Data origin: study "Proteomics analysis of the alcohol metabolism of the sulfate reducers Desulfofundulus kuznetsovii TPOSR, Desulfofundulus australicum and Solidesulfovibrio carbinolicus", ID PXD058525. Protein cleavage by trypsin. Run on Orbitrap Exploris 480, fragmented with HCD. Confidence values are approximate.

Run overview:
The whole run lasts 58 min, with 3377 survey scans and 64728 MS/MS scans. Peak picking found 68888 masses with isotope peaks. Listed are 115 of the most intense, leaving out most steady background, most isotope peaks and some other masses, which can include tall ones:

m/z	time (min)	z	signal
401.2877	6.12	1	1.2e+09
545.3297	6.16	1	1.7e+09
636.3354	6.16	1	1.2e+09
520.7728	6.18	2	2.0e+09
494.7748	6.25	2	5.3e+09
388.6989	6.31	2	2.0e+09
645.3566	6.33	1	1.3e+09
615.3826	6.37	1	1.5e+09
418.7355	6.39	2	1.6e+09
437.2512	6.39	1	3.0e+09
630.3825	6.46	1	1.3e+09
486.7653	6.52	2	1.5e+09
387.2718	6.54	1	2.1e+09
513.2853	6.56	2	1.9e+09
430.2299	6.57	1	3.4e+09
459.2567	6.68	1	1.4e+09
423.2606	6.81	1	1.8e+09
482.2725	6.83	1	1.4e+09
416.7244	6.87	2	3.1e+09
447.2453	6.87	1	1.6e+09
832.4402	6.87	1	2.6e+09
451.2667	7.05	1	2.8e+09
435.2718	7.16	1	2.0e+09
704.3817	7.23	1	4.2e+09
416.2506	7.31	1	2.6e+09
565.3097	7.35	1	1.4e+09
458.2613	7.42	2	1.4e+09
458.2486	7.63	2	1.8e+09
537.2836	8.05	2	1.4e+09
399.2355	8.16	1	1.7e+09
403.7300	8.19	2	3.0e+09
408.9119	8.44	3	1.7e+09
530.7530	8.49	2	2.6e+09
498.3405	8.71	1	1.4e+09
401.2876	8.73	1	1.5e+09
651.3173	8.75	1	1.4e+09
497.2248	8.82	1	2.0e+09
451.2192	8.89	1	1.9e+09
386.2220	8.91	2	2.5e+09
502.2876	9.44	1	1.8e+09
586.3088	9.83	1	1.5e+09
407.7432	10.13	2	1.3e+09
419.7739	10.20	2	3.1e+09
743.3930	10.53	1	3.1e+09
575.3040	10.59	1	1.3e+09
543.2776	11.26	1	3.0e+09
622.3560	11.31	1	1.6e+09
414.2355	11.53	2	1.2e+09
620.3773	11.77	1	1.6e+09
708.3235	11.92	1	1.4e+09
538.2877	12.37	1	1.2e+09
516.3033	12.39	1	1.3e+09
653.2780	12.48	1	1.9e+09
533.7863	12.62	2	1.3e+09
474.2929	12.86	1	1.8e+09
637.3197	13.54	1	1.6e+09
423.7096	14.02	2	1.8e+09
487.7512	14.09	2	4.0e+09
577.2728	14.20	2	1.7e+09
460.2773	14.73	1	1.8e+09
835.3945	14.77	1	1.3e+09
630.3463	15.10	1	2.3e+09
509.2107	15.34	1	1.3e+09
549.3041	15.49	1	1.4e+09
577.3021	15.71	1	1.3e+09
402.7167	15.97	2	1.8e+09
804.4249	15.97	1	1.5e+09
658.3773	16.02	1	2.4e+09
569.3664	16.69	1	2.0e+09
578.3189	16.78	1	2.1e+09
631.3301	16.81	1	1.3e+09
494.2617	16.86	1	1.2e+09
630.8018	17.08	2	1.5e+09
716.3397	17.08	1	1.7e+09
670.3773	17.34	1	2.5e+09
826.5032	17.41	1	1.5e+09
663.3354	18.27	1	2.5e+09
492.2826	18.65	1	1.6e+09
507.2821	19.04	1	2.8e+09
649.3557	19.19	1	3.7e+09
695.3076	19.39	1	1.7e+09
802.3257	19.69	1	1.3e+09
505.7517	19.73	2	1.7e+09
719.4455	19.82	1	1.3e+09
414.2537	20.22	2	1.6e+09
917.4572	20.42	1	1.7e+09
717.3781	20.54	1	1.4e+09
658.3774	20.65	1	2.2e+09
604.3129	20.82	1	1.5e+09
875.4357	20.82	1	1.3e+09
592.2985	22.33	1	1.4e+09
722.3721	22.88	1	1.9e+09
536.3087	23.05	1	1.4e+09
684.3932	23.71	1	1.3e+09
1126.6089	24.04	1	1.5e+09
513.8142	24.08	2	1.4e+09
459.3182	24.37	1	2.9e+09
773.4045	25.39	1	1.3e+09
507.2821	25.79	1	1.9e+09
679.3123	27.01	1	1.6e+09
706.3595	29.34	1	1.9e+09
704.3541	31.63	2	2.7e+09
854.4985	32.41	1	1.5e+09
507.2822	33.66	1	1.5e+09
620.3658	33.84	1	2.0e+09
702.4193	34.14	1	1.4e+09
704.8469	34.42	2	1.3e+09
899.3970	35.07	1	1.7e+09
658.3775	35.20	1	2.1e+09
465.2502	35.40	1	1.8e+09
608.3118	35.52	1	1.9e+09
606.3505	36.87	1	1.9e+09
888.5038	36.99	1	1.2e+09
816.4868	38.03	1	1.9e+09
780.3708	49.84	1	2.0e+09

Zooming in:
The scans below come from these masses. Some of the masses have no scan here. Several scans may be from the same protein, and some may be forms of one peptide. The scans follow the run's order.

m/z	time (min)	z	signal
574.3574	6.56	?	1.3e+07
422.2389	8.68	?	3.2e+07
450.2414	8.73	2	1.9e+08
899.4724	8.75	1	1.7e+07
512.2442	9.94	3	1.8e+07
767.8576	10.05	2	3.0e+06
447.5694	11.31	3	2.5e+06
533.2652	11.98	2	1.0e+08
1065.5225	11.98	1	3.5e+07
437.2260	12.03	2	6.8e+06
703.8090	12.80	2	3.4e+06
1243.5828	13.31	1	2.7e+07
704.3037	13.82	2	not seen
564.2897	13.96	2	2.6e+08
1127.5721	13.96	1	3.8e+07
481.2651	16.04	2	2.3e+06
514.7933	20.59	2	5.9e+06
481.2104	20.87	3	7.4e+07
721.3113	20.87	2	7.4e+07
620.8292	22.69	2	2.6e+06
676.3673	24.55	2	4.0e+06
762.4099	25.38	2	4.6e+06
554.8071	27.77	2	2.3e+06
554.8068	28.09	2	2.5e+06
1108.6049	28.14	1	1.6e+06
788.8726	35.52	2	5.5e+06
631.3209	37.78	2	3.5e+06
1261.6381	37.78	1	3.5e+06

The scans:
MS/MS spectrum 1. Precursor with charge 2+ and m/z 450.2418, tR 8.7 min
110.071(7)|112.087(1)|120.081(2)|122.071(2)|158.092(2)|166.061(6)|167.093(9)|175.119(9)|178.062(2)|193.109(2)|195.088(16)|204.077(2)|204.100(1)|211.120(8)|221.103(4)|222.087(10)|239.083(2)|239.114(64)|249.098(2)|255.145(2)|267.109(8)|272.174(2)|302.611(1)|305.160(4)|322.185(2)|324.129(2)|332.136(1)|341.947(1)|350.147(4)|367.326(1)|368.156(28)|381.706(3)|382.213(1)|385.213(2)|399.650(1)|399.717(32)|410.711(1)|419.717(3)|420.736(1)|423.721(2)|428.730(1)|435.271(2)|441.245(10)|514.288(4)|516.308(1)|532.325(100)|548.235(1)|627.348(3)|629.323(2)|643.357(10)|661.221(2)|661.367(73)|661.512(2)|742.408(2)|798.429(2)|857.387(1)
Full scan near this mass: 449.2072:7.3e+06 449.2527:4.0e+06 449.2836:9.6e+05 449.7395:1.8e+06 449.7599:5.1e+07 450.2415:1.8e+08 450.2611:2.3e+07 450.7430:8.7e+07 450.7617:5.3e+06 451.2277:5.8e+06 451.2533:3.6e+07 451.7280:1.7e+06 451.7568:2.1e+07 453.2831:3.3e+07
Possible peptides:
  THEPIFR | 99%
Protein: 4Fe-4S dicluster domain-containing protein (GFC01_12465, A0A6N7ISM0, Desulfofundulus thermobenzoicus)
Peak annotations: imm. H = 110.071, imm. R-NH3 = 112.087, imm. F = 120.081, y1-NH3 = 158.092, y1 = 175.119, a2 = 211.120, b2-H2O = 221.103, b2 = 239.114, HE-H2O internal = 249.098, HE internal = 267.109, y2-NH3 = 305.160, y2 = 322.185, b3-H2O = 350.147, b3 = 368.156, y6++ = 399.717, y3 = 435.271, y4 = 532.325, y5-H2O = 643.357, y5 = 661.367, y6 = 798.429

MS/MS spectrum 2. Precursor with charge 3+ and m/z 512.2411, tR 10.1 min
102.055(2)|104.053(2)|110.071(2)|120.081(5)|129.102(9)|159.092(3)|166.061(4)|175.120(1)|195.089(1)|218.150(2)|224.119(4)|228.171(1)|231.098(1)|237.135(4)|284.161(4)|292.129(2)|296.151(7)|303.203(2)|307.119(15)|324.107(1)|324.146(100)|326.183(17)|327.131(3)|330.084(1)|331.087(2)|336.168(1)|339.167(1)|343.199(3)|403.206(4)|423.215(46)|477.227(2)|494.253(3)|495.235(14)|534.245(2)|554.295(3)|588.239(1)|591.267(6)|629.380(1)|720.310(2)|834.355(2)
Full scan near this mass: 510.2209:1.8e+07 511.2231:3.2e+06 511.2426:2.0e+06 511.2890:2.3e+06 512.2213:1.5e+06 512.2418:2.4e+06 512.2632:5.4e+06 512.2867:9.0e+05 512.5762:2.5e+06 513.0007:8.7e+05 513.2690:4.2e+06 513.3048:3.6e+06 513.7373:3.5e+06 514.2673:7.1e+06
Possible peptides:
  KVPNDFNEGMNNR | 90%
Protein: 4Fe-4S dicluster domain-containing protein (GFC01_12465, A0A6N7ISM0, Desulfofundulus thermobenzoicus)
Peak annotations: imm. E = 102.055, imm. M = 104.053, imm. F = 120.081, y1 = 175.120, b2 = 228.171, y3 = 403.206, y4 = 534.245, b5 = 554.295, y5 = 591.267, y6 = 720.310, y7 = 834.355

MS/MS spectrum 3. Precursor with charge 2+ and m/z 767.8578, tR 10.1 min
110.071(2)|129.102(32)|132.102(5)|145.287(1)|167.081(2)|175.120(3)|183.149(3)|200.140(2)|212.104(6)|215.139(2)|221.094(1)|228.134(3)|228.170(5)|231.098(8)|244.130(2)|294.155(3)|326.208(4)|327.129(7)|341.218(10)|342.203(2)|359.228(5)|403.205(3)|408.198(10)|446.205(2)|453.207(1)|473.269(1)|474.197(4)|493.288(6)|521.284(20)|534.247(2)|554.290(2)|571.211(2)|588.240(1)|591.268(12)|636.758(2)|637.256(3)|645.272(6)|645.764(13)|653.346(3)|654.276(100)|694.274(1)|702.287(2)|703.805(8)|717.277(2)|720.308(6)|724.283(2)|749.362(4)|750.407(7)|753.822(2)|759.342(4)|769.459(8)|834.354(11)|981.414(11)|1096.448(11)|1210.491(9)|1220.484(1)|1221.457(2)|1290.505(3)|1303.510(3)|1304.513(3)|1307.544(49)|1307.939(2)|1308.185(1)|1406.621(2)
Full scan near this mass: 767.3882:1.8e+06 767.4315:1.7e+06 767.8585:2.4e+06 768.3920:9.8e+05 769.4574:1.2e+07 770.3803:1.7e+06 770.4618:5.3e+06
Same neutral mass as scan 2, at another charge and at about the same time. The peaks in common include that scan's b2, b5, y1, y3, y4, y5, y6 and y7.
Possible peptides:
  KVPNDFNEGMNNR | 99%
Protein: 4Fe-4S dicluster domain-containing protein (GFC01_12465, A0A6N7ISM0, Desulfofundulus thermobenzoicus)
Peak annotations: y1 = 175.120, PN internal = 212.104, b2 = 228.170, PND internal = 327.129, y3 = 403.205, PNDF internal = 474.197, y4 = 534.247, b5 = 554.290, PNDFN internal = 588.240, y5 = 591.268, y11-H2O++ = 645.272, y11-NH3++ = 645.764, y11++ = 654.276, y12++ = 703.805, y6 = 720.308, precursor-NH3++ = 759.342, y7 = 834.354, y8 = 981.414, y9 = 1096.448, y10 = 1210.491, y11-NH3 = 1290.505, y11 = 1307.544, y12 = 1406.621

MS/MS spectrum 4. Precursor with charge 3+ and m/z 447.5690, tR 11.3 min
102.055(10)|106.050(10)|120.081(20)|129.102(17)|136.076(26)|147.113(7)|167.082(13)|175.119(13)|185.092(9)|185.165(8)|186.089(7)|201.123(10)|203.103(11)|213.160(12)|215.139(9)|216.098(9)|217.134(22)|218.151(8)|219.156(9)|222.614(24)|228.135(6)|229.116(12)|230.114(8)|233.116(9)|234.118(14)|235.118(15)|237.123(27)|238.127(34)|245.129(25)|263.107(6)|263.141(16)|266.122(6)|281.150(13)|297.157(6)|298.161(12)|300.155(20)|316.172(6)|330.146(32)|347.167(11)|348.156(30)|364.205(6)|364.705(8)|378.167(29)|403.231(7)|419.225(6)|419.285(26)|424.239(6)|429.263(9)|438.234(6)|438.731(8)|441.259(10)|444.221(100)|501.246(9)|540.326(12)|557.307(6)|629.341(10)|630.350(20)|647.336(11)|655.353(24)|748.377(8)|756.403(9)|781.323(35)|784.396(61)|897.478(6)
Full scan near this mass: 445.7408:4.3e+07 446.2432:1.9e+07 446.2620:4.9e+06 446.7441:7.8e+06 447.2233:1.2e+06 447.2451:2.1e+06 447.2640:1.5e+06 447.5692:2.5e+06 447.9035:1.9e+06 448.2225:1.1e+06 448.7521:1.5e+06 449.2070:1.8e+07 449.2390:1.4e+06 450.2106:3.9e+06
Possible peptides:
  GRVGAVDELPGDR | 99%
Protein: 4Fe-4S dicluster domain-containing protein (GFC01_12465, A0A6N7ISM0, Desulfofundulus thermobenzoicus)
Peak annotations: imm. E = 102.055, y1 = 175.119, y4++ = 222.614, VGA internal = 228.135, y3 = 347.167, b5 = 441.259, y4 = 444.221, b6 = 540.326, y5 = 557.307, b7 = 655.353, a8 = 756.403, b8 = 784.396, b9 = 897.478

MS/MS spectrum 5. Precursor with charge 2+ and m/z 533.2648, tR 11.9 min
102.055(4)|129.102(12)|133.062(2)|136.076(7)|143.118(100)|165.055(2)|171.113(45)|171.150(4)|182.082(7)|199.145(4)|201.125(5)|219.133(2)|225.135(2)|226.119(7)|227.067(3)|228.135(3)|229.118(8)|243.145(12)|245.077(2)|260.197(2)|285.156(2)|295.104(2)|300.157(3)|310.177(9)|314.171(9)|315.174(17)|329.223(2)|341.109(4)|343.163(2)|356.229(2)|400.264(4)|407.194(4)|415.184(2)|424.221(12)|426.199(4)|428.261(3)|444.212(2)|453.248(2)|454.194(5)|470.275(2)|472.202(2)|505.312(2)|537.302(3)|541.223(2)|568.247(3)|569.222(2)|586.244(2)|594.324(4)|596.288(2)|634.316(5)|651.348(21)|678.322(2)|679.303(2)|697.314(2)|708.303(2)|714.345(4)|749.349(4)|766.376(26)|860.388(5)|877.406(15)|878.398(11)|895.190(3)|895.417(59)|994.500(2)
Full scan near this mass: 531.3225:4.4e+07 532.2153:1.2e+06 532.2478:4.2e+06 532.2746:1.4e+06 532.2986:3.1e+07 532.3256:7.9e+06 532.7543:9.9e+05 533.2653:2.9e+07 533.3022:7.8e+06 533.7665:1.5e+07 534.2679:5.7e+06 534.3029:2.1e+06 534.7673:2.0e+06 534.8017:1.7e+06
Possible peptides:
  AVEDGGLNKY | 99%
Protein: 4Fe-4S dicluster domain-containing protein (GFC01_12465, A0A6N7ISM0, Desulfofundulus thermobenzoicus)
Peak annotations: imm. E = 102.055, imm. Y = 136.076, a2 = 143.118, b2 = 171.113, y1 = 182.082, VE-CO internal = 201.125, ED-H2O internal = 227.067, LN internal = 228.135, VE internal = 229.118, NK internal = 243.145, ED internal = 245.077, GLN internal = 285.156, b3 = 300.157, y2 = 310.177, DGGL internal = 343.163, LNK internal = 356.229, y3-NH3 = 407.194, b4 = 415.184, y3 = 424.221, a5 = 444.212, b5-H2O = 454.194, b5 = 472.202, y4 = 537.302, y5 = 594.324, y6-NH3 = 634.316, y6 = 651.348, y7-NH3 = 749.349, y7 = 766.376, y8-H2O = 877.406, y8-NH3 = 878.398, y8 = 895.417

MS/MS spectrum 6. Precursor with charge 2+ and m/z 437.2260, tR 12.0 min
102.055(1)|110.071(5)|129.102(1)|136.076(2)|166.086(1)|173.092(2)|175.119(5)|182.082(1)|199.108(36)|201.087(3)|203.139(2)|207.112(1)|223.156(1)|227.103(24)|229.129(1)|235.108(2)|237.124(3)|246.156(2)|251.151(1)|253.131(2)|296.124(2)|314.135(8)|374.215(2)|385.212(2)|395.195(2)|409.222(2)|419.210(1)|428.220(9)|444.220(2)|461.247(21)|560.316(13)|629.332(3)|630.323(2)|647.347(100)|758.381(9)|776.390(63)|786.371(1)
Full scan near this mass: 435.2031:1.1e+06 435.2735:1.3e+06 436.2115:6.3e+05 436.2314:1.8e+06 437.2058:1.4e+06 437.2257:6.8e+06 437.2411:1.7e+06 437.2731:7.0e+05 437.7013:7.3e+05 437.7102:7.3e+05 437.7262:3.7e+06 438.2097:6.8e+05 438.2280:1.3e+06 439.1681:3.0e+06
Possible peptides:
  PESVSQAR | 99%
Protein: 4Fe-4S dicluster domain-containing protein (GFC01_12465, A0A6N7ISM0, Desulfofundulus thermobenzoicus)
Peak annotations: imm. E = 102.055, y1 = 175.119, a2 = 199.108, b2 = 227.103, y2-NH3 = 229.129, y2 = 246.156, b3-H2O = 296.124, b3 = 314.135, y3 = 374.215, b4-H2O = 395.195, precursor-H2O++ = 428.220, y4-NH3 = 444.220, y4 = 461.247, y5 = 560.316, y6-H2O = 629.332, y6-NH3 = 630.323, y6 = 647.347, y7-H2O = 758.381, y7 = 776.390

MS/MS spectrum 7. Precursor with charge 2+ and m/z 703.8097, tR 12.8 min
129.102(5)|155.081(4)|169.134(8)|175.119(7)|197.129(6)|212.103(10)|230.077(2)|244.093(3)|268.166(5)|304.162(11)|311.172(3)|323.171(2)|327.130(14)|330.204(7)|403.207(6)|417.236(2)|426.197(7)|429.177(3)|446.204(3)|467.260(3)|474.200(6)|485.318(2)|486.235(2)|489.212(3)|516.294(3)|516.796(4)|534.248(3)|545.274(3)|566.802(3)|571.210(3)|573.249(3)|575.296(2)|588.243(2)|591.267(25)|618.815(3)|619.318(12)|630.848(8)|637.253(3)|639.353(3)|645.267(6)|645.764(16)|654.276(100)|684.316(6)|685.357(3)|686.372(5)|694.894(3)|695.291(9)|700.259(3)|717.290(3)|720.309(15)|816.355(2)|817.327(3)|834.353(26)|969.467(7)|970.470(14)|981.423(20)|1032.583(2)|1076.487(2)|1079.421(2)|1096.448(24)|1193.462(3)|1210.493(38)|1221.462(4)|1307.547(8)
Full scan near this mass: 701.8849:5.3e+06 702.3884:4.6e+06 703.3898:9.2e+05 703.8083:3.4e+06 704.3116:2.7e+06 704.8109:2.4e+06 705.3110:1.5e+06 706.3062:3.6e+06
Against scan 3, this peptide measures about 128.10 Da lighter. Shared peaks include that scan's y5, y6, y7, y8, y9, y10, y11 and y11++. Shifted by that mass: scan 3's b5 to 426.197 (b4 here).
Possible peptides:
  VPNDFNEGMNNR | 99%
Protein: 4Fe-4S dicluster domain-containing protein (GFC01_12465, A0A6N7ISM0, Desulfofundulus thermobenzoicus)
Peak annotations: a2 = 169.134, y1 = 175.119, b2 = 197.129, PN internal = 212.103, ND internal = 230.077, NE internal = 244.093, b3 = 311.172, PND internal = 327.130, y3 = 403.207, b4 = 426.197, PNDF internal = 474.200, y4 = 534.248, PNDFN internal = 588.243, y5 = 591.267, y11-H2O++ = 645.267, y11-NH3++ = 645.764, y11++ = 654.276, precursor-NH3++ = 695.291, PNDFNE internal = 717.290, y6 = 720.309, b7 = 816.355, y7-NH3 = 817.327, y7 = 834.353, y8 = 981.423, y9-NH3 = 1079.421, y9 = 1096.448, y10-NH3 = 1193.462, y10 = 1210.493, y11 = 1307.547

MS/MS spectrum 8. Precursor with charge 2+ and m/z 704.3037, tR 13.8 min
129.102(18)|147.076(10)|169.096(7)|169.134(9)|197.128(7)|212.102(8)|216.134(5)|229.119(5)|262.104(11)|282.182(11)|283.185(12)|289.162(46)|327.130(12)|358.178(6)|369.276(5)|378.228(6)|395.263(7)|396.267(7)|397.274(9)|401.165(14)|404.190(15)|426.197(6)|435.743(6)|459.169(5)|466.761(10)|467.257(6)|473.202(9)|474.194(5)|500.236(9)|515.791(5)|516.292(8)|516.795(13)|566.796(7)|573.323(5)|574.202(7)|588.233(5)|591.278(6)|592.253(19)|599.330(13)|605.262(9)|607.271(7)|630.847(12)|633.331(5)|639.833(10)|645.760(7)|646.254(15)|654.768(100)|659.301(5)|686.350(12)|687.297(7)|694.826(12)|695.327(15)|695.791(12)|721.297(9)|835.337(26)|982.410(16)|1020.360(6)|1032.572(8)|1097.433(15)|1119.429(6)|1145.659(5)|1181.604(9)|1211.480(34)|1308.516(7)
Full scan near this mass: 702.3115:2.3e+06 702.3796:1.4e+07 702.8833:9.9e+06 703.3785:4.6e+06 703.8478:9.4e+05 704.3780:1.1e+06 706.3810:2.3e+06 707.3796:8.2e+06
Relative to scan 7, this peptide measures about 0.99 Da heavier. Shared peaks include that scan's b2 and b4. Moved by the same mass: scan 7's y3 to 404.190, y5 to 592.253, y6 to 721.297, y7 to 835.337, y8 to 982.410.
Possible peptides:
  VPNDFNEGMN[+0.9840]NR | 98%
Protein: 4Fe-4S dicluster domain-containing protein (GFC01_12465, A0A6N7ISM0, Desulfofundulus thermobenzoicus)
Peak annotations: a2 = 169.134, b2 = 197.128, PN internal = 212.102, y2 = 289.162, PND internal = 327.130, y3 = 404.190, b4 = 426.197, y5 = 592.253, y11-H2O++ = 645.760, y11-NH3++ = 646.254, y11++ = 654.768, b6 = 687.297, precursor-NH3++ = 695.791, y6 = 721.297, y7 = 835.337, y8 = 982.410, y9 = 1097.433, b10 = 1119.429, y10 = 1211.480, y11 = 1308.516

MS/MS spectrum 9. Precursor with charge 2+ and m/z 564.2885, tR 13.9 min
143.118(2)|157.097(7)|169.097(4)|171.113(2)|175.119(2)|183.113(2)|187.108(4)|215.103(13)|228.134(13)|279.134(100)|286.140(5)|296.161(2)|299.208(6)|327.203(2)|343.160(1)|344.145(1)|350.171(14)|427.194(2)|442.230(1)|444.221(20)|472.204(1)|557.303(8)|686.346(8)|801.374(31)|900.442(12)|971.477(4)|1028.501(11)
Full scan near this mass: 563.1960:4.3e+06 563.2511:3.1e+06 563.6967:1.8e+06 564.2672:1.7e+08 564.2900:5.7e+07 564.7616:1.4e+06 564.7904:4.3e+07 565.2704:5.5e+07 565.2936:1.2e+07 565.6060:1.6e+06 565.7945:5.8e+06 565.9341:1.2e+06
Compared with scan 4, this peptide measures about 213.12 Da lighter. The peaks in common include scan 4's y1, y4 and y5. Shifted by that mass: scan 4's b5 to 228.134 (b3 here), b6 to 327.203 (b4 here), b7 to 442.230 (b5 here).
Possible peptides:
  VGAVDELPGDR | 99%
Protein: 4Fe-4S dicluster domain-containing protein (GFC01_12465, A0A6N7ISM0, Desulfofundulus thermobenzoicus)
Peak annotations: AV-CO internal = 143.118, b2 = 157.097, AV internal = 171.113, y1 = 175.119, VD-CO internal = 187.108, VD internal = 215.103, b3 = 228.134, AVD internal = 286.140, a4 = 299.208, b4 = 327.203, GAVD internal = 343.160, VDE internal = 344.145, y4-NH3 = 427.194, b5 = 442.230, y4 = 444.221, y5 = 557.303, y6 = 686.346, y7 = 801.374, y8 = 900.442, y9 = 971.477, y10 = 1028.501

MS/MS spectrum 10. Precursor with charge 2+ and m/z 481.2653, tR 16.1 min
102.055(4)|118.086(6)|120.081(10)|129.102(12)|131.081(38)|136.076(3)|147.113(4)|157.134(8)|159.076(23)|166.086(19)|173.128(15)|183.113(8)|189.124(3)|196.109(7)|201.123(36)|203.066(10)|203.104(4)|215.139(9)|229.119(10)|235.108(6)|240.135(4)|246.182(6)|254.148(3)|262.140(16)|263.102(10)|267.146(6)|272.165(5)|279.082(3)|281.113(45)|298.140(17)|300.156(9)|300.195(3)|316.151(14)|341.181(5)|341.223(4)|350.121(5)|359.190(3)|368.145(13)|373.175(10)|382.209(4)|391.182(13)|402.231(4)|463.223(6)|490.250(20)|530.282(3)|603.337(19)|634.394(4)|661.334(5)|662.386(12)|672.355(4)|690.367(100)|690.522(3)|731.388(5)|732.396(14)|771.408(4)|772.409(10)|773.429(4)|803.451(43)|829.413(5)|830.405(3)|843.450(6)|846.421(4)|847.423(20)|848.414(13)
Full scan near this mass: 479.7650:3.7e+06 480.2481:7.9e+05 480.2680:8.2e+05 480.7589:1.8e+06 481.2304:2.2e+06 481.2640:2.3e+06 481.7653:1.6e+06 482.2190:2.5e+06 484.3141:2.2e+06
Possible peptides:
  SAISLVEDK | 99%
Protein: a variant or close relative of 4Fe-4S dicluster domain-containing protein (GFC01_12465, A0A6N7ISM0, Desulfofundulus thermobenzoicus)
Peak annotations: imm. E = 102.055, y1-H2O = 129.102, a2 = 131.081, y1 = 147.113, b2 = 159.076, IS-CO internal = 173.128, IS-H2O internal = 183.113, IS internal = 201.123, VE internal = 229.119, b3-H2O = 254.148, y2 = 262.140, b3 = 272.165, b4-H2O = 341.181, b4 = 359.190, y3-H2O = 373.175, y3 = 391.182, y7++ = 402.231, y4 = 490.250, y5 = 603.337, y6-H2O = 672.355, y6 = 690.367, y7 = 803.451

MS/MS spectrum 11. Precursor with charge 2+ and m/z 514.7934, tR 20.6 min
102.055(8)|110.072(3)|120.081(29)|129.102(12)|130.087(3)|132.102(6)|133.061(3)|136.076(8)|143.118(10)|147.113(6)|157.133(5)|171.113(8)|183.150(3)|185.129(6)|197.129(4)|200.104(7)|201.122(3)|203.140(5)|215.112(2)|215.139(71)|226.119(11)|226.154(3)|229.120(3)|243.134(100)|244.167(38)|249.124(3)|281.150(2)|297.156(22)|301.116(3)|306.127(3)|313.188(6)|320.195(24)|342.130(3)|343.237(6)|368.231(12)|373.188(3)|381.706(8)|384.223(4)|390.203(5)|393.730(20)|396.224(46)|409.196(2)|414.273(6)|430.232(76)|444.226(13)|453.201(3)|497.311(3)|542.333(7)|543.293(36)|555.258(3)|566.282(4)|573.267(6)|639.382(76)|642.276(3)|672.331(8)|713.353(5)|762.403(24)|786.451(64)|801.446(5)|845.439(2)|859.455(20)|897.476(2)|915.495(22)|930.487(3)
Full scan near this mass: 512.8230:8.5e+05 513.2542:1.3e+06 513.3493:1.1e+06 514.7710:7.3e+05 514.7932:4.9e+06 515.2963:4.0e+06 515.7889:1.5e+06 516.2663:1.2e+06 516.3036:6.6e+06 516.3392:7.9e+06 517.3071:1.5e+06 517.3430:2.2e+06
Possible peptides:
  IEFPQAVPK | 99%
Protein: 4Fe-4S dicluster domain-containing protein (GFC01_12465, A0A6N7ISM0, Desulfofundulus thermobenzoicus)
Peak annotations: imm. E = 102.055, imm. F = 120.081, y1-H2O = 129.102, y1-NH3 = 130.087, AV-CO internal = 143.118, y1 = 147.113, AV internal = 171.113, VP internal = 197.129, QA internal = 200.104, a2 = 215.139, PQ internal = 226.119, y2-H2O = 226.154, b2 = 243.134, y2 = 244.167, PQA internal = 297.156, y6++ = 320.195, y3 = 343.237, FPQ internal = 373.188, b3 = 390.203, y7++ = 393.730, PQAV internal = 396.224, y4 = 414.273, FPQA internal = 444.226, y5 = 542.333, y6 = 639.382, y7 = 786.451, y8-H2O = 897.476, y8 = 915.495

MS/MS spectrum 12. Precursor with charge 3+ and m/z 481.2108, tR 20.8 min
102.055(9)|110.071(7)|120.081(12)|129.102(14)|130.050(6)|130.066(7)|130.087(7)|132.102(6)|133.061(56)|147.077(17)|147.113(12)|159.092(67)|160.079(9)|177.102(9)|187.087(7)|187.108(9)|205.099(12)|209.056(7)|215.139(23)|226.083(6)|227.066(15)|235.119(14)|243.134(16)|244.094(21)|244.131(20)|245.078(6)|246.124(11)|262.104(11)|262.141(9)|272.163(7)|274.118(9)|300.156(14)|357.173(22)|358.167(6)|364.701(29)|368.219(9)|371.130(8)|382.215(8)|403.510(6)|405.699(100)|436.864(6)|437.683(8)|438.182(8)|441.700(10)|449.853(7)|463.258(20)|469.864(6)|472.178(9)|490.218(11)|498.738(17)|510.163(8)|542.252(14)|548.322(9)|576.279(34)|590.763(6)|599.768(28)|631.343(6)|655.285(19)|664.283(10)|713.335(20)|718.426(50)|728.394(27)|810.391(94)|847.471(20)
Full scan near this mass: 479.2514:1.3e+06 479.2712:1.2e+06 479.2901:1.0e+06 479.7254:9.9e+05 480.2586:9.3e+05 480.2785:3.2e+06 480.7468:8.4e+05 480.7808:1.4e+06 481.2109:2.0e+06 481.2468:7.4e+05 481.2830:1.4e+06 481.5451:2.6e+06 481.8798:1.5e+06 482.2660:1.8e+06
Possible peptides:
  DQDSWPHWQDK | 99%
Protein: a variant or close relative of 4Fe-4S dicluster domain-containing protein (GFC01_12465, A0A6N7ISM0, Desulfofundulus thermobenzoicus)
Peak annotations: imm. H = 110.071, y1-H2O = 129.102, y1-NH3 = 130.087, y1 = 147.113, imm. W = 159.092, y3-NH3++ = 187.087, b2-H2O = 226.083, b2-NH3 = 227.066, PH internal = 235.119, b2 = 244.094, y2-H2O = 244.131, SW-CO internal = 246.124, y2 = 262.141, SW internal = 274.118, y5++ = 357.173, y6++ = 405.699, y7++ = 498.738, y8++ = 542.252, y4 = 576.279, y9-H2O++ = 590.763, y9++ = 599.768, y10-NH3++ = 655.285, PHWQD internal = 664.283, y5 = 713.335, y6 = 810.391

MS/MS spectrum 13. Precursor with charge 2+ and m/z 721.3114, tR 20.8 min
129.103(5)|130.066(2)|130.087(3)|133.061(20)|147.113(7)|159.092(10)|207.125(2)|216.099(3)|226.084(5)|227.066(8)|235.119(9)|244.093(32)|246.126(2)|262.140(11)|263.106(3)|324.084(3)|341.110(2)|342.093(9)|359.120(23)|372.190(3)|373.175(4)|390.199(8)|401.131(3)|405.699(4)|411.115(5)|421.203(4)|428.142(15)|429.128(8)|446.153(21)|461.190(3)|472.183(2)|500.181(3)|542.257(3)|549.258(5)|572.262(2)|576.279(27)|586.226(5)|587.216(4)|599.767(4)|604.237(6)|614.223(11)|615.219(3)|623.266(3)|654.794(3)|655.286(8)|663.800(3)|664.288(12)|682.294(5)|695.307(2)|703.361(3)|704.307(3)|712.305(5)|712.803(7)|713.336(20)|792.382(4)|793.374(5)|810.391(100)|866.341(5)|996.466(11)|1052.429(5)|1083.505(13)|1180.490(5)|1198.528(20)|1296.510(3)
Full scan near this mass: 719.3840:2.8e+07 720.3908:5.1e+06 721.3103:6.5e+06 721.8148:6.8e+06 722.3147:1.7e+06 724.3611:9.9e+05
Same neutral mass as scan 12, in a different charge state and at about the same time. Recurring here: that scan's y1, y2, y4, y5, y6, y6++, y8++ and y9++.
Possible peptides:
  DQDSWPHWQDK | 99%
Protein: a variant or close relative of 4Fe-4S dicluster domain-containing protein (GFC01_12465, A0A6N7ISM0, Desulfofundulus thermobenzoicus)
Peak annotations: y1-H2O = 129.103, y1-NH3 = 130.087, y1 = 147.113, imm. W = 159.092, PH-CO internal = 207.125, a2 = 216.099, b2-H2O = 226.084, b2-NH3 = 227.066, PH internal = 235.119, b2 = 244.093, y2 = 262.140, b3-H2O = 341.110, b3-NH3 = 342.093, b3 = 359.120, y3-H2O = 372.190, y3-NH3 = 373.175, y3 = 390.199, y6++ = 405.699, WPH internal = 421.203, b4-H2O = 428.142, b4-NH3 = 429.128, b4 = 446.153, y8++ = 542.257, PHWQ internal = 549.258, y4 = 576.279, y9++ = 599.767, b5-H2O = 614.223, y10-H2O++ = 654.794, y10-NH3++ = 655.286, y10++ = 663.800, PHWQD internal = 664.288, precursor-H2O++ = 712.305, precursor-NH3++ = 712.803, y5 = 713.336, y6-H2O = 792.382, y6 = 810.391, b7 = 866.341, y7 = 996.466, b8 = 1052.429, y8 = 1083.505, b9 = 1180.490, y9 = 1198.528

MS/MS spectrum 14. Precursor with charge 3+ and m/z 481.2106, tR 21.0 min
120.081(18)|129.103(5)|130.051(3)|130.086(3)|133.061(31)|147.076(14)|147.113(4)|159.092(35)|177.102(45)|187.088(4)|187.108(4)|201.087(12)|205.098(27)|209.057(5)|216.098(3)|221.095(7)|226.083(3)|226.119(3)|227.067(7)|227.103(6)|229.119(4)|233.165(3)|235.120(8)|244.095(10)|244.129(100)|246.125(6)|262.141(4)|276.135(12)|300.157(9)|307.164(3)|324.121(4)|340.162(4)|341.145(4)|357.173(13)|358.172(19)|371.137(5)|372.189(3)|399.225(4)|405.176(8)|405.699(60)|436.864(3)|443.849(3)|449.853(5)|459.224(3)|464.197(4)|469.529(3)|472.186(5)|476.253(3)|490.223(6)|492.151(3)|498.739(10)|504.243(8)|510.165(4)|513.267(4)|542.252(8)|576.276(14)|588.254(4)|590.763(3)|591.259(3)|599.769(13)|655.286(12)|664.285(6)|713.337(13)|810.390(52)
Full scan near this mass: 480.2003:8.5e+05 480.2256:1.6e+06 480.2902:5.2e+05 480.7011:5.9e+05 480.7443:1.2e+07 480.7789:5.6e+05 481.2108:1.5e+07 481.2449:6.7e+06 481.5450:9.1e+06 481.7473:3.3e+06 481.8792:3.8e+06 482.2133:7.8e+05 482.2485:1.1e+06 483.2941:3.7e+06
Same precursor as scan 12 and at about the same time. Shared peaks include scan 12's y4, y5, y5++, y6, y6++, y7++, y8++ and y9++.
Possible peptides:
  DQDSWPHWQDK | 99%
Protein: a variant or close relative of 4Fe-4S dicluster domain-containing protein (GFC01_12465, A0A6N7ISM0, Desulfofundulus thermobenzoicus)
Peak annotations: y1-H2O = 129.103, y1-NH3 = 130.086, y1 = 147.113, imm. W = 159.092, y3-NH3++ = 187.088, a2 = 216.098, b2-H2O = 226.083, b2-NH3 = 227.067, PH internal = 235.120, b2 = 244.095, y2-H2O = 244.129, y2 = 262.141, y5++ = 357.173, y3-H2O = 372.189, y6++ = 405.699, y7-NH3++ = 490.223, y7++ = 498.739, y8++ = 542.252, y4 = 576.276, y9-H2O++ = 590.763, y9-NH3++ = 591.259, y9++ = 599.769, y10-NH3++ = 655.286, PHWQD internal = 664.285, y5 = 713.337, y6 = 810.390

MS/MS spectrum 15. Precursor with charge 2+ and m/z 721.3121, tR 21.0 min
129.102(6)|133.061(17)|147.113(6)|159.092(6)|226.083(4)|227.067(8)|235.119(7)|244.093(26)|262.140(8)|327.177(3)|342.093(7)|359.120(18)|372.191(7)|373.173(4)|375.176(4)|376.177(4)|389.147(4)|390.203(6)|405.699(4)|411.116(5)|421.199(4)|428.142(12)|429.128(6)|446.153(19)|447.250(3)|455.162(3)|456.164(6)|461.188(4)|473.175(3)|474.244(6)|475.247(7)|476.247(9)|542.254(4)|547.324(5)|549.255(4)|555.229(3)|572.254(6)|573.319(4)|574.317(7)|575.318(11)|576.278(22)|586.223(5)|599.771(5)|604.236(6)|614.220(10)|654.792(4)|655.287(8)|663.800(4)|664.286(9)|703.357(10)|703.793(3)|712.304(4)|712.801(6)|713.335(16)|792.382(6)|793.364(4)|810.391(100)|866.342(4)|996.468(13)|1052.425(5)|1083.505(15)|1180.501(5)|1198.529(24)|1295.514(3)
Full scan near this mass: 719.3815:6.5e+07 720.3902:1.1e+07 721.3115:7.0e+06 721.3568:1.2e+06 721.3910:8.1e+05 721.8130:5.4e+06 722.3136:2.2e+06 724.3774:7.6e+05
The same neutral mass as scan 14, in a different charge state and at about the same time. Shared peaks include that scan's y1, y2, y4, y5, y6, y6++, y8++ and y9++.
Possible peptides:
  DQDSWPHWQDK | 99%
Protein: a variant or close relative of 4Fe-4S dicluster domain-containing protein (GFC01_12465, A0A6N7ISM0, Desulfofundulus thermobenzoicus)
Peak annotations: y1-H2O = 129.102, y1 = 147.113, imm. W = 159.092, b2-H2O = 226.083, b2-NH3 = 227.067, PH internal = 235.119, b2 = 244.093, y2 = 262.140, b3-NH3 = 342.093, b3 = 359.120, y3-H2O = 372.191, y3-NH3 = 373.173, DSW internal = 389.147, y3 = 390.203, y6++ = 405.699, WPH internal = 421.199, b4-H2O = 428.142, b4-NH3 = 429.128, b4 = 446.153, y8++ = 542.254, PHWQ internal = 549.255, y4 = 576.278, y9++ = 599.771, b5-H2O = 614.220, y10-H2O++ = 654.792, y10-NH3++ = 655.287, y10++ = 663.800, PHWQD internal = 664.286, precursor-H2O++ = 712.304, precursor-NH3++ = 712.801, y5 = 713.335, y6-H2O = 792.382, y6-NH3 = 793.364, y6 = 810.391, b7 = 866.342, y7 = 996.468, b8 = 1052.425, y8 = 1083.505, y9 = 1198.529, b10 = 1295.514

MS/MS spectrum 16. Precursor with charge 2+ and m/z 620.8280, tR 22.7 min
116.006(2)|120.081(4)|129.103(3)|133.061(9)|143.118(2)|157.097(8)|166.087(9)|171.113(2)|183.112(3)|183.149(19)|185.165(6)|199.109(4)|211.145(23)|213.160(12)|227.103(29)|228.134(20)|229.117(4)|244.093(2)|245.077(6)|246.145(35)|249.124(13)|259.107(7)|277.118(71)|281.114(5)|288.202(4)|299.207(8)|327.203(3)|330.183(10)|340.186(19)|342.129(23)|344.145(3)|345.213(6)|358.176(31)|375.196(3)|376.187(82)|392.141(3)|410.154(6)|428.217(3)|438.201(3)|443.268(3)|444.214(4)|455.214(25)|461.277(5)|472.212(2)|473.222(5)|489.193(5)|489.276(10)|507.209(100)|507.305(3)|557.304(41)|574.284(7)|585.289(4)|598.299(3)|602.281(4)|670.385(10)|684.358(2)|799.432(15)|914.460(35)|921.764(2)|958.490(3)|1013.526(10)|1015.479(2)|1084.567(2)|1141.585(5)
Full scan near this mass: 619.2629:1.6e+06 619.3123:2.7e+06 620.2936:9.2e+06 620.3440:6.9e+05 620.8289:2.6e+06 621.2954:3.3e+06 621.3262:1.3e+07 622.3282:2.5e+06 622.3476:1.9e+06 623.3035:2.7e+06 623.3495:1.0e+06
Relative to scan 9, the neutral mass is about 113.08 Da heavier. Recurring here: scan 9's b2, b3 and b4. Moved by the same mass: scan 9's y1 to 288.202 (y2 here), y4 to 557.304 (y5 here), y5 to 670.385 (y6 here), y6 to 799.432 (y7 here), y7 to 914.460 (y8 here).
Possible peptides:
  VGAVDELPGDRL | 90%
Protein: 4Fe-4S dicluster domain-containing protein (GFC01_12465, A0A6N7ISM0, Desulfofundulus thermobenzoicus)
Peak annotations: a2 = 129.103, b2 = 157.097, b3 = 228.134, y2 = 288.202, a4 = 299.207, b4 = 327.203, y5 = 557.304, y6 = 670.385, b7 = 684.358, y7 = 799.432, y8 = 914.460, y9 = 1013.526, y10 = 1084.567, y11 = 1141.585

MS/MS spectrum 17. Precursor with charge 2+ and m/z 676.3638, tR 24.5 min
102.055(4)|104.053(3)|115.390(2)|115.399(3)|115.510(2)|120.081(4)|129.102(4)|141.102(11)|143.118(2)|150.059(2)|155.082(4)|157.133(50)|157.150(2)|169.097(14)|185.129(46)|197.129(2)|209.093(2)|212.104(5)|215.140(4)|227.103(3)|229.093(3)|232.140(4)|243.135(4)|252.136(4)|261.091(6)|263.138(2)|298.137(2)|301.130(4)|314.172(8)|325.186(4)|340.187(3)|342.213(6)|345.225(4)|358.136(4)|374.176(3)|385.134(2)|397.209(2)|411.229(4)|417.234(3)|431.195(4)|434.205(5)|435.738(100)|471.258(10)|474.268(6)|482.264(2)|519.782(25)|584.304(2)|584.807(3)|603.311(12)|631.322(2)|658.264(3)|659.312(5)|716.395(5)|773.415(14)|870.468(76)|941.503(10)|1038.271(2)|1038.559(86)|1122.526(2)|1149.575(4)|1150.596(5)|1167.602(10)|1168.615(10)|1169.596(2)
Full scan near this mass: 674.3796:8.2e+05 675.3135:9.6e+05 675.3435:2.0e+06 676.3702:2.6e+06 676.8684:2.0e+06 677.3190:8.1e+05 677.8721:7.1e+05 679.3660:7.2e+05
Possible peptides:
  AIEPAPGLEELGR | 99%
Protein: 4Fe-4S dicluster domain-containing protein (GFC01_12465, A0A6N7ISM0, Desulfofundulus thermobenzoicus)
Peak annotations: imm. E = 102.055, PA-CO internal = 141.102, PG internal = 155.082, a2 = 157.133, PA internal = 169.097, b2 = 185.129, EP-H2O internal = 209.093, IE-CO internal = 215.140, EP internal = 227.103, y2 = 232.140, IE internal = 243.135, b3 = 314.172, IEP internal = 340.187, y3 = 345.225, PGLE internal = 397.209, y8++ = 435.738, y9++ = 471.258, y4 = 474.268, b5 = 482.264, y10++ = 519.782, y11++ = 584.304, y5 = 603.311, y6 = 716.395, y7 = 773.415, y8 = 870.468, y9 = 941.503, y10 = 1038.559, y11 = 1167.602, y11 iso1 = 1168.615

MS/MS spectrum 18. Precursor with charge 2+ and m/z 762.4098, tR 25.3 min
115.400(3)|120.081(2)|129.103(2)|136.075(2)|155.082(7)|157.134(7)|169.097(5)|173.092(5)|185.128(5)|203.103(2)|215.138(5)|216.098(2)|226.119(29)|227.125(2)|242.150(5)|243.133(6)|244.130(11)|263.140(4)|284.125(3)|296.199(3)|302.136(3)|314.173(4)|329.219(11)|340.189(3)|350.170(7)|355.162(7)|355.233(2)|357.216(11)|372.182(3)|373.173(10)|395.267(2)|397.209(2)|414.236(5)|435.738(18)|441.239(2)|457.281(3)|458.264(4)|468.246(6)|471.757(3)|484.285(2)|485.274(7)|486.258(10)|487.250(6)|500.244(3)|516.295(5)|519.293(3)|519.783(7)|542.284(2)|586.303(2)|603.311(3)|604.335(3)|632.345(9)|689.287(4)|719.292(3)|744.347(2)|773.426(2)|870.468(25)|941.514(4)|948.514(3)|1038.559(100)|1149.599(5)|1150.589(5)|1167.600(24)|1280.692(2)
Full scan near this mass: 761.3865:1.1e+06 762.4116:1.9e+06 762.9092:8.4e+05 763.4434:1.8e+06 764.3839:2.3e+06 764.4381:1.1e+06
Relative to scan 17, this peptide measures about 172.09 Da heavier. The peaks in common include that scan's y5, y8, y8++, y9, y10, y10++ and y11. Moved by the same mass: that scan's b2 to 357.216 (b4 here), b3 to 486.258 (b5 here).
Possible peptides:
  ATAIEPAPGLEELGR | 99%
Protein: 4Fe-4S dicluster domain-containing protein (GFC01_12465, A0A6N7ISM0, Desulfofundulus thermobenzoicus)
Peak annotations: b2-H2O = 155.082, AI-CO internal = 157.134, PA internal = 169.097, b2 = 173.092, AI internal = 185.128, IE-CO internal = 215.138, b3-H2O = 226.119, IE internal = 243.133, b3 = 244.130, AIE internal = 314.173, a4 = 329.219, IEP internal = 340.189, b4 = 357.216, PGLE internal = 397.209, y8++ = 435.738, a5 = 458.264, b5-H2O = 468.246, b5 = 486.258, y10++ = 519.783, y5 = 603.311, y8 = 870.468, y9 = 941.514, y10 = 1038.559, y11-H2O = 1149.599, y11 = 1167.600, y12 = 1280.692

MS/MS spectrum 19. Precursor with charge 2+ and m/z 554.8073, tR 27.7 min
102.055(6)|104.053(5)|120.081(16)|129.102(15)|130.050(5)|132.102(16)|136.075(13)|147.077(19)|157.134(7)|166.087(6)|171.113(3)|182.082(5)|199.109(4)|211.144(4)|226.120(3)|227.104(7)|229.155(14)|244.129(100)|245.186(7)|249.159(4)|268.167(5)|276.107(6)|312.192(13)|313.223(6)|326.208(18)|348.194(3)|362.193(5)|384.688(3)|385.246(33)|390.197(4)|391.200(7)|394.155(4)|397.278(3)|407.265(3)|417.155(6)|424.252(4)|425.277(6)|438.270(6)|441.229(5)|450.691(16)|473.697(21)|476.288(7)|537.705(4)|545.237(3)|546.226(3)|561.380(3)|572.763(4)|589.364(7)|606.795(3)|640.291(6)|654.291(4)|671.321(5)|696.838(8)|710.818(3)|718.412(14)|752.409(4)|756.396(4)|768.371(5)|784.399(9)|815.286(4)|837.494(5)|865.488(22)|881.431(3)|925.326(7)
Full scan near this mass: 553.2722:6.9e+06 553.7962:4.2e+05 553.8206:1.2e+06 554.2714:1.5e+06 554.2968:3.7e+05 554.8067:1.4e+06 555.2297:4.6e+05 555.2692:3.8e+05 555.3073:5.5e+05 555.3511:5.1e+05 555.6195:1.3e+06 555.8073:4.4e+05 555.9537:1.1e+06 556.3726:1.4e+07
Possible peptides:
  KAIYIEFPQ | 99%
Protein: 4Fe-4S dicluster domain-containing protein (GFC01_12465, A0A6N7ISM0, Desulfofundulus thermobenzoicus)
Peak annotations: imm. E = 102.055, imm. F = 120.081, y1-NH3 = 130.050, imm. Y = 136.075, y1 = 147.077, y2-H2O = 226.120, y2-NH3 = 227.104, y2 = 244.129, b3 = 313.223, AIY internal = 348.194, y3 = 391.200, b4 = 476.288, a5 = 561.380, b5 = 589.364, b6 = 718.412, b7 = 865.488

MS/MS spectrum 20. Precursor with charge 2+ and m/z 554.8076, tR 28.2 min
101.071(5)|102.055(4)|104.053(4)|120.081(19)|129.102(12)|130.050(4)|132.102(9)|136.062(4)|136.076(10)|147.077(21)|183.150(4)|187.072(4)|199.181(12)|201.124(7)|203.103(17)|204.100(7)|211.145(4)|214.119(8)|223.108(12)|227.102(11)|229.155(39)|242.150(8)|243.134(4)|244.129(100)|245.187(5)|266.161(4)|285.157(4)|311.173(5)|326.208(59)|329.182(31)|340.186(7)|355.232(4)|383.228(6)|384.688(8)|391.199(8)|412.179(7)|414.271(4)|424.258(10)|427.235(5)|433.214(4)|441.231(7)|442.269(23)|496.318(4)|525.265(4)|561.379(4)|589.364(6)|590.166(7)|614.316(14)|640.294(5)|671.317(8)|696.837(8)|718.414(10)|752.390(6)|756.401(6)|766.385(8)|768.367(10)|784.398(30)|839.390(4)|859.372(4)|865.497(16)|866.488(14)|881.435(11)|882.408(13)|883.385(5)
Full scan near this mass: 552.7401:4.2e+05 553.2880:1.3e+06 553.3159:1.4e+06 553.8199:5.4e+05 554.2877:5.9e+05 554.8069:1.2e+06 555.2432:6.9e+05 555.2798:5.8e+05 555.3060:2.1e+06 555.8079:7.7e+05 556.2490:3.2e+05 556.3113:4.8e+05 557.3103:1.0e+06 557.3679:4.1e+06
Same precursor as scan 19 and at about the same time. Recurring here: scan 19's b6, y1, y2 and y3.
Possible peptides:
  KAIYIEFPQ | 98%
Protein: 4Fe-4S dicluster domain-containing protein (GFC01_12465, A0A6N7ISM0, Desulfofundulus thermobenzoicus)
Peak annotations: imm. Q = 101.071, imm. E = 102.055, imm. F = 120.081, y1-NH3 = 130.050, imm. Y = 136.076, y1 = 147.077, y2-NH3 = 227.102, y2 = 244.129, y3 = 391.199, b6 = 718.414

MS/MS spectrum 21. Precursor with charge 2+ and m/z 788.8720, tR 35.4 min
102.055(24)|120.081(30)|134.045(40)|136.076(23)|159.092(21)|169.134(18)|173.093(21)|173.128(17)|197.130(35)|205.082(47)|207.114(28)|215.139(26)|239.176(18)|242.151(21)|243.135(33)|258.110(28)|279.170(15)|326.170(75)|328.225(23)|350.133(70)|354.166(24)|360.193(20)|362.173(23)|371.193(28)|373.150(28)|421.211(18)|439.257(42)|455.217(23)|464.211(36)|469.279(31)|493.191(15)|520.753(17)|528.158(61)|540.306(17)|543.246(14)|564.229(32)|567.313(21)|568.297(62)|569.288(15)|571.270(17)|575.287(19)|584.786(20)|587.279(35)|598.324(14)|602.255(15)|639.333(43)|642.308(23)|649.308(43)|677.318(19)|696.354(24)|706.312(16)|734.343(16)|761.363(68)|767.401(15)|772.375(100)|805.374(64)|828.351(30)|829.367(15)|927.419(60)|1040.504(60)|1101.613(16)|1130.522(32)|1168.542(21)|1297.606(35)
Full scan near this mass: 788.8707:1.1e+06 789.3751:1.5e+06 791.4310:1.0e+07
Possible peptides:
  AYDVDLGAPVELEAD | 99%
Protein: 4Fe-4S dicluster domain-containing protein (GFC01_12465, A0A6N7ISM0, Desulfofundulus thermobenzoicus)
Peak annotations: imm. E = 102.055, y1 = 134.045, imm. Y = 136.076, y2 = 205.082, a2 = 207.114, LGA internal = 242.151, PVE internal = 326.170, b3 = 350.133, PVEL internal = 439.257, YDVD internal = 493.191, b5 = 564.229, PVELE internal = 568.297, PVELEA internal = 639.333, b6 = 677.318, b7 = 734.343, y7 = 772.375, b8 = 805.374, b11 = 1130.522

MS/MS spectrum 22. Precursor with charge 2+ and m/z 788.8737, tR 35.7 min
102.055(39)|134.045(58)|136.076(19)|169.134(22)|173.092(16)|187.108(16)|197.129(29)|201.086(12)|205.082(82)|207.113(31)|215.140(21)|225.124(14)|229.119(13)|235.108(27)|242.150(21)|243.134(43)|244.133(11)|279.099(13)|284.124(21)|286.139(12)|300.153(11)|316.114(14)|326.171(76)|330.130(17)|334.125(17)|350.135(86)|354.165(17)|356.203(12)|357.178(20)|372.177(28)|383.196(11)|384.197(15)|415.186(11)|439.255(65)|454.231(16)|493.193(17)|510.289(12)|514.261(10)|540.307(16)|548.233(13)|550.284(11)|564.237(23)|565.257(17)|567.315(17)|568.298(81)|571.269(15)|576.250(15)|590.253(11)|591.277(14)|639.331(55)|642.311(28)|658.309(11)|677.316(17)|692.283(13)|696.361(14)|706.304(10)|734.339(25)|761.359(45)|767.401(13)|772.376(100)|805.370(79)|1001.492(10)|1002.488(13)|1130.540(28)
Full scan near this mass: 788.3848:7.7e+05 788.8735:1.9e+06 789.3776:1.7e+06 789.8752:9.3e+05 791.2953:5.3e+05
The same precursor as scan 21 and at about the same time. Recurring here: scan 21's b5, b6, b7, b8, b11, y1, y2 and y7.
Possible peptides:
  AYDVDLGAPVELEAD | 99%
Protein: 4Fe-4S dicluster domain-containing protein (GFC01_12465, A0A6N7ISM0, Desulfofundulus thermobenzoicus)
Peak annotations: imm. E = 102.055, y1 = 134.045, imm. Y = 136.076, y2 = 205.082, a2 = 207.113, b2 = 235.108, LGA internal = 242.150, DLG internal = 286.139, y3-H2O = 316.114, PVE internal = 326.171, DVD internal = 330.130, y3 = 334.125, b3 = 350.135, ELE-H2O internal = 354.165, DLGA internal = 357.178, ELE internal = 372.177, PVEL internal = 439.255, YDVD internal = 493.193, b5 = 564.237, PVELE internal = 568.298, y5 = 576.250, b6 = 677.316, b7 = 734.339, y7 = 772.376, b8 = 805.370, b10 = 1001.492, b10 iso1 = 1002.488, b11 = 1130.540

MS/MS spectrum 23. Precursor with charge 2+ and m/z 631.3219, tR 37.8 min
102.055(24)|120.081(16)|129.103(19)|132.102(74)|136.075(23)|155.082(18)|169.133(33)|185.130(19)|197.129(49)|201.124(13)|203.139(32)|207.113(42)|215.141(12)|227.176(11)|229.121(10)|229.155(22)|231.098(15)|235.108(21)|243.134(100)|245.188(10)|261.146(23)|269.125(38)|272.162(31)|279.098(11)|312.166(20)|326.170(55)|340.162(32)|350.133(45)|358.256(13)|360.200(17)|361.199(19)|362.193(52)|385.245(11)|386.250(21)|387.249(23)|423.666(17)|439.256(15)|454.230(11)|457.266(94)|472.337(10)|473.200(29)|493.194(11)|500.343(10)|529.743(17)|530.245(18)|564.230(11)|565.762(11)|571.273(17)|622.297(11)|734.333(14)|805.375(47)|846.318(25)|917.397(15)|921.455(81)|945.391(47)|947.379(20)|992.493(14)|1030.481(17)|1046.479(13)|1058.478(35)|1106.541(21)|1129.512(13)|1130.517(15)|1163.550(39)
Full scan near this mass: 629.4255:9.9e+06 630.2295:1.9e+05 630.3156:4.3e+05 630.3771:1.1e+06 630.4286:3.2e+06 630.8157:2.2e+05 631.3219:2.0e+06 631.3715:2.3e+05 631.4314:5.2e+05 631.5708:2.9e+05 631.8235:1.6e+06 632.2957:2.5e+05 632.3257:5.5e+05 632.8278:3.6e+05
Relative to scan 21, the neutral mass is about 315.10 Da lighter. The peaks in common include scan 21's b3, b5, b7 and b8. Moved by the same mass: scan 21's y7 to 457.266 (y4 here).
Possible peptides:
  AYDVDLGAPVEL | 99%
Protein: 4Fe-4S dicluster domain-containing protein (GFC01_12465, A0A6N7ISM0, Desulfofundulus thermobenzoicus)
Peak annotations: imm. E = 102.055, y1 = 132.102, imm. Y = 136.075, a2 = 207.113, b2 = 235.108, y2-H2O = 243.134, y2 = 261.146, PVE internal = 326.170, b3 = 350.133, y4-H2O = 439.256, y4 = 457.266, YDVD internal = 493.194, b5 = 564.230, b7 = 734.333, b8 = 805.375

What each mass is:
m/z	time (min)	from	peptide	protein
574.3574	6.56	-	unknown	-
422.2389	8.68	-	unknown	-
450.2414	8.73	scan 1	THEPIFR	4Fe-4S dicluster domain-containing protein (A0A6N7ISM0)
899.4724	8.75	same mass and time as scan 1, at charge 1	THEPIFR	4Fe-4S dicluster domain-containing protein (A0A6N7ISM0)
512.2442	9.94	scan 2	KVPNDFNEGMNNR	4Fe-4S dicluster domain-containing protein (A0A6N7ISM0)
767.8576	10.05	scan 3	KVPNDFNEGMNNR	4Fe-4S dicluster domain-containing protein (A0A6N7ISM0)
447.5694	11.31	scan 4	GRVGAVDELPGDR	4Fe-4S dicluster domain-containing protein (A0A6N7ISM0)
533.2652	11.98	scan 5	AVEDGGLNKY	4Fe-4S dicluster domain-containing protein (A0A6N7ISM0)
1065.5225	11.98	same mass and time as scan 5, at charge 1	AVEDGGLNKY	4Fe-4S dicluster domain-containing protein (A0A6N7ISM0)
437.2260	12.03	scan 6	PESVSQAR	4Fe-4S dicluster domain-containing protein (A0A6N7ISM0)
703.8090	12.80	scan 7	VPNDFNEGMNNR	4Fe-4S dicluster domain-containing protein (A0A6N7ISM0)
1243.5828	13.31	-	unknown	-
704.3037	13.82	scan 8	VPNDFNEGMN[+0.9840]NR	4Fe-4S dicluster domain-containing protein (A0A6N7ISM0)
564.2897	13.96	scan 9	VGAVDELPGDR	4Fe-4S dicluster domain-containing protein (A0A6N7ISM0)
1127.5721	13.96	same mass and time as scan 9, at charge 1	VGAVDELPGDR	4Fe-4S dicluster domain-containing protein (A0A6N7ISM0)
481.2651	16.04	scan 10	SAISLVEDK	a variant or close relative of 4Fe-4S dicluster domain-containing protein (A0A6N7ISM0)
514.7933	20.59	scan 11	IEFPQAVPK	4Fe-4S dicluster domain-containing protein (A0A6N7ISM0)
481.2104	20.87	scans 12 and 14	DQDSWPHWQDK	a variant or close relative of 4Fe-4S dicluster domain-containing protein (A0A6N7ISM0)
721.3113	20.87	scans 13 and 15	DQDSWPHWQDK	a variant or close relative of 4Fe-4S dicluster domain-containing protein (A0A6N7ISM0)
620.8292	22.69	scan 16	VGAVDELPGDRL	4Fe-4S dicluster domain-containing protein (A0A6N7ISM0)
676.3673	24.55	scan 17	AIEPAPGLEELGR	4Fe-4S dicluster domain-containing protein (A0A6N7ISM0)
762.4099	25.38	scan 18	ATAIEPAPGLEELGR	4Fe-4S dicluster domain-containing protein (A0A6N7ISM0)
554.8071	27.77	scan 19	KAIYIEFPQ	4Fe-4S dicluster domain-containing protein (A0A6N7ISM0)
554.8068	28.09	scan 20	KAIYIEFPQ	4Fe-4S dicluster domain-containing protein (A0A6N7ISM0)
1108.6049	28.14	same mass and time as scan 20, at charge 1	KAIYIEFPQ	4Fe-4S dicluster domain-containing protein (A0A6N7ISM0)
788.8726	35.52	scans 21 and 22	AYDVDLGAPVELEAD	4Fe-4S dicluster domain-containing protein (A0A6N7ISM0)
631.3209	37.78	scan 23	AYDVDLGAPVEL	4Fe-4S dicluster domain-containing protein (A0A6N7ISM0)
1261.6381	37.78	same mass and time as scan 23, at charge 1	AYDVDLGAPVEL	4Fe-4S dicluster domain-containing protein (A0A6N7ISM0)

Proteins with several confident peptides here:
- Scans 1, 2, 3, 4, 5, 6, 7, 8, 9, 10, 11, 12, 13, 14, 15, 16, 17, 18, 19, 20, 21, 22 and 23: 16 peptides of 4Fe-4S dicluster domain-containing protein (GFC01_12465, A0A6N7ISM0, Desulfofundulus thermobenzoicus) or of its close relatives.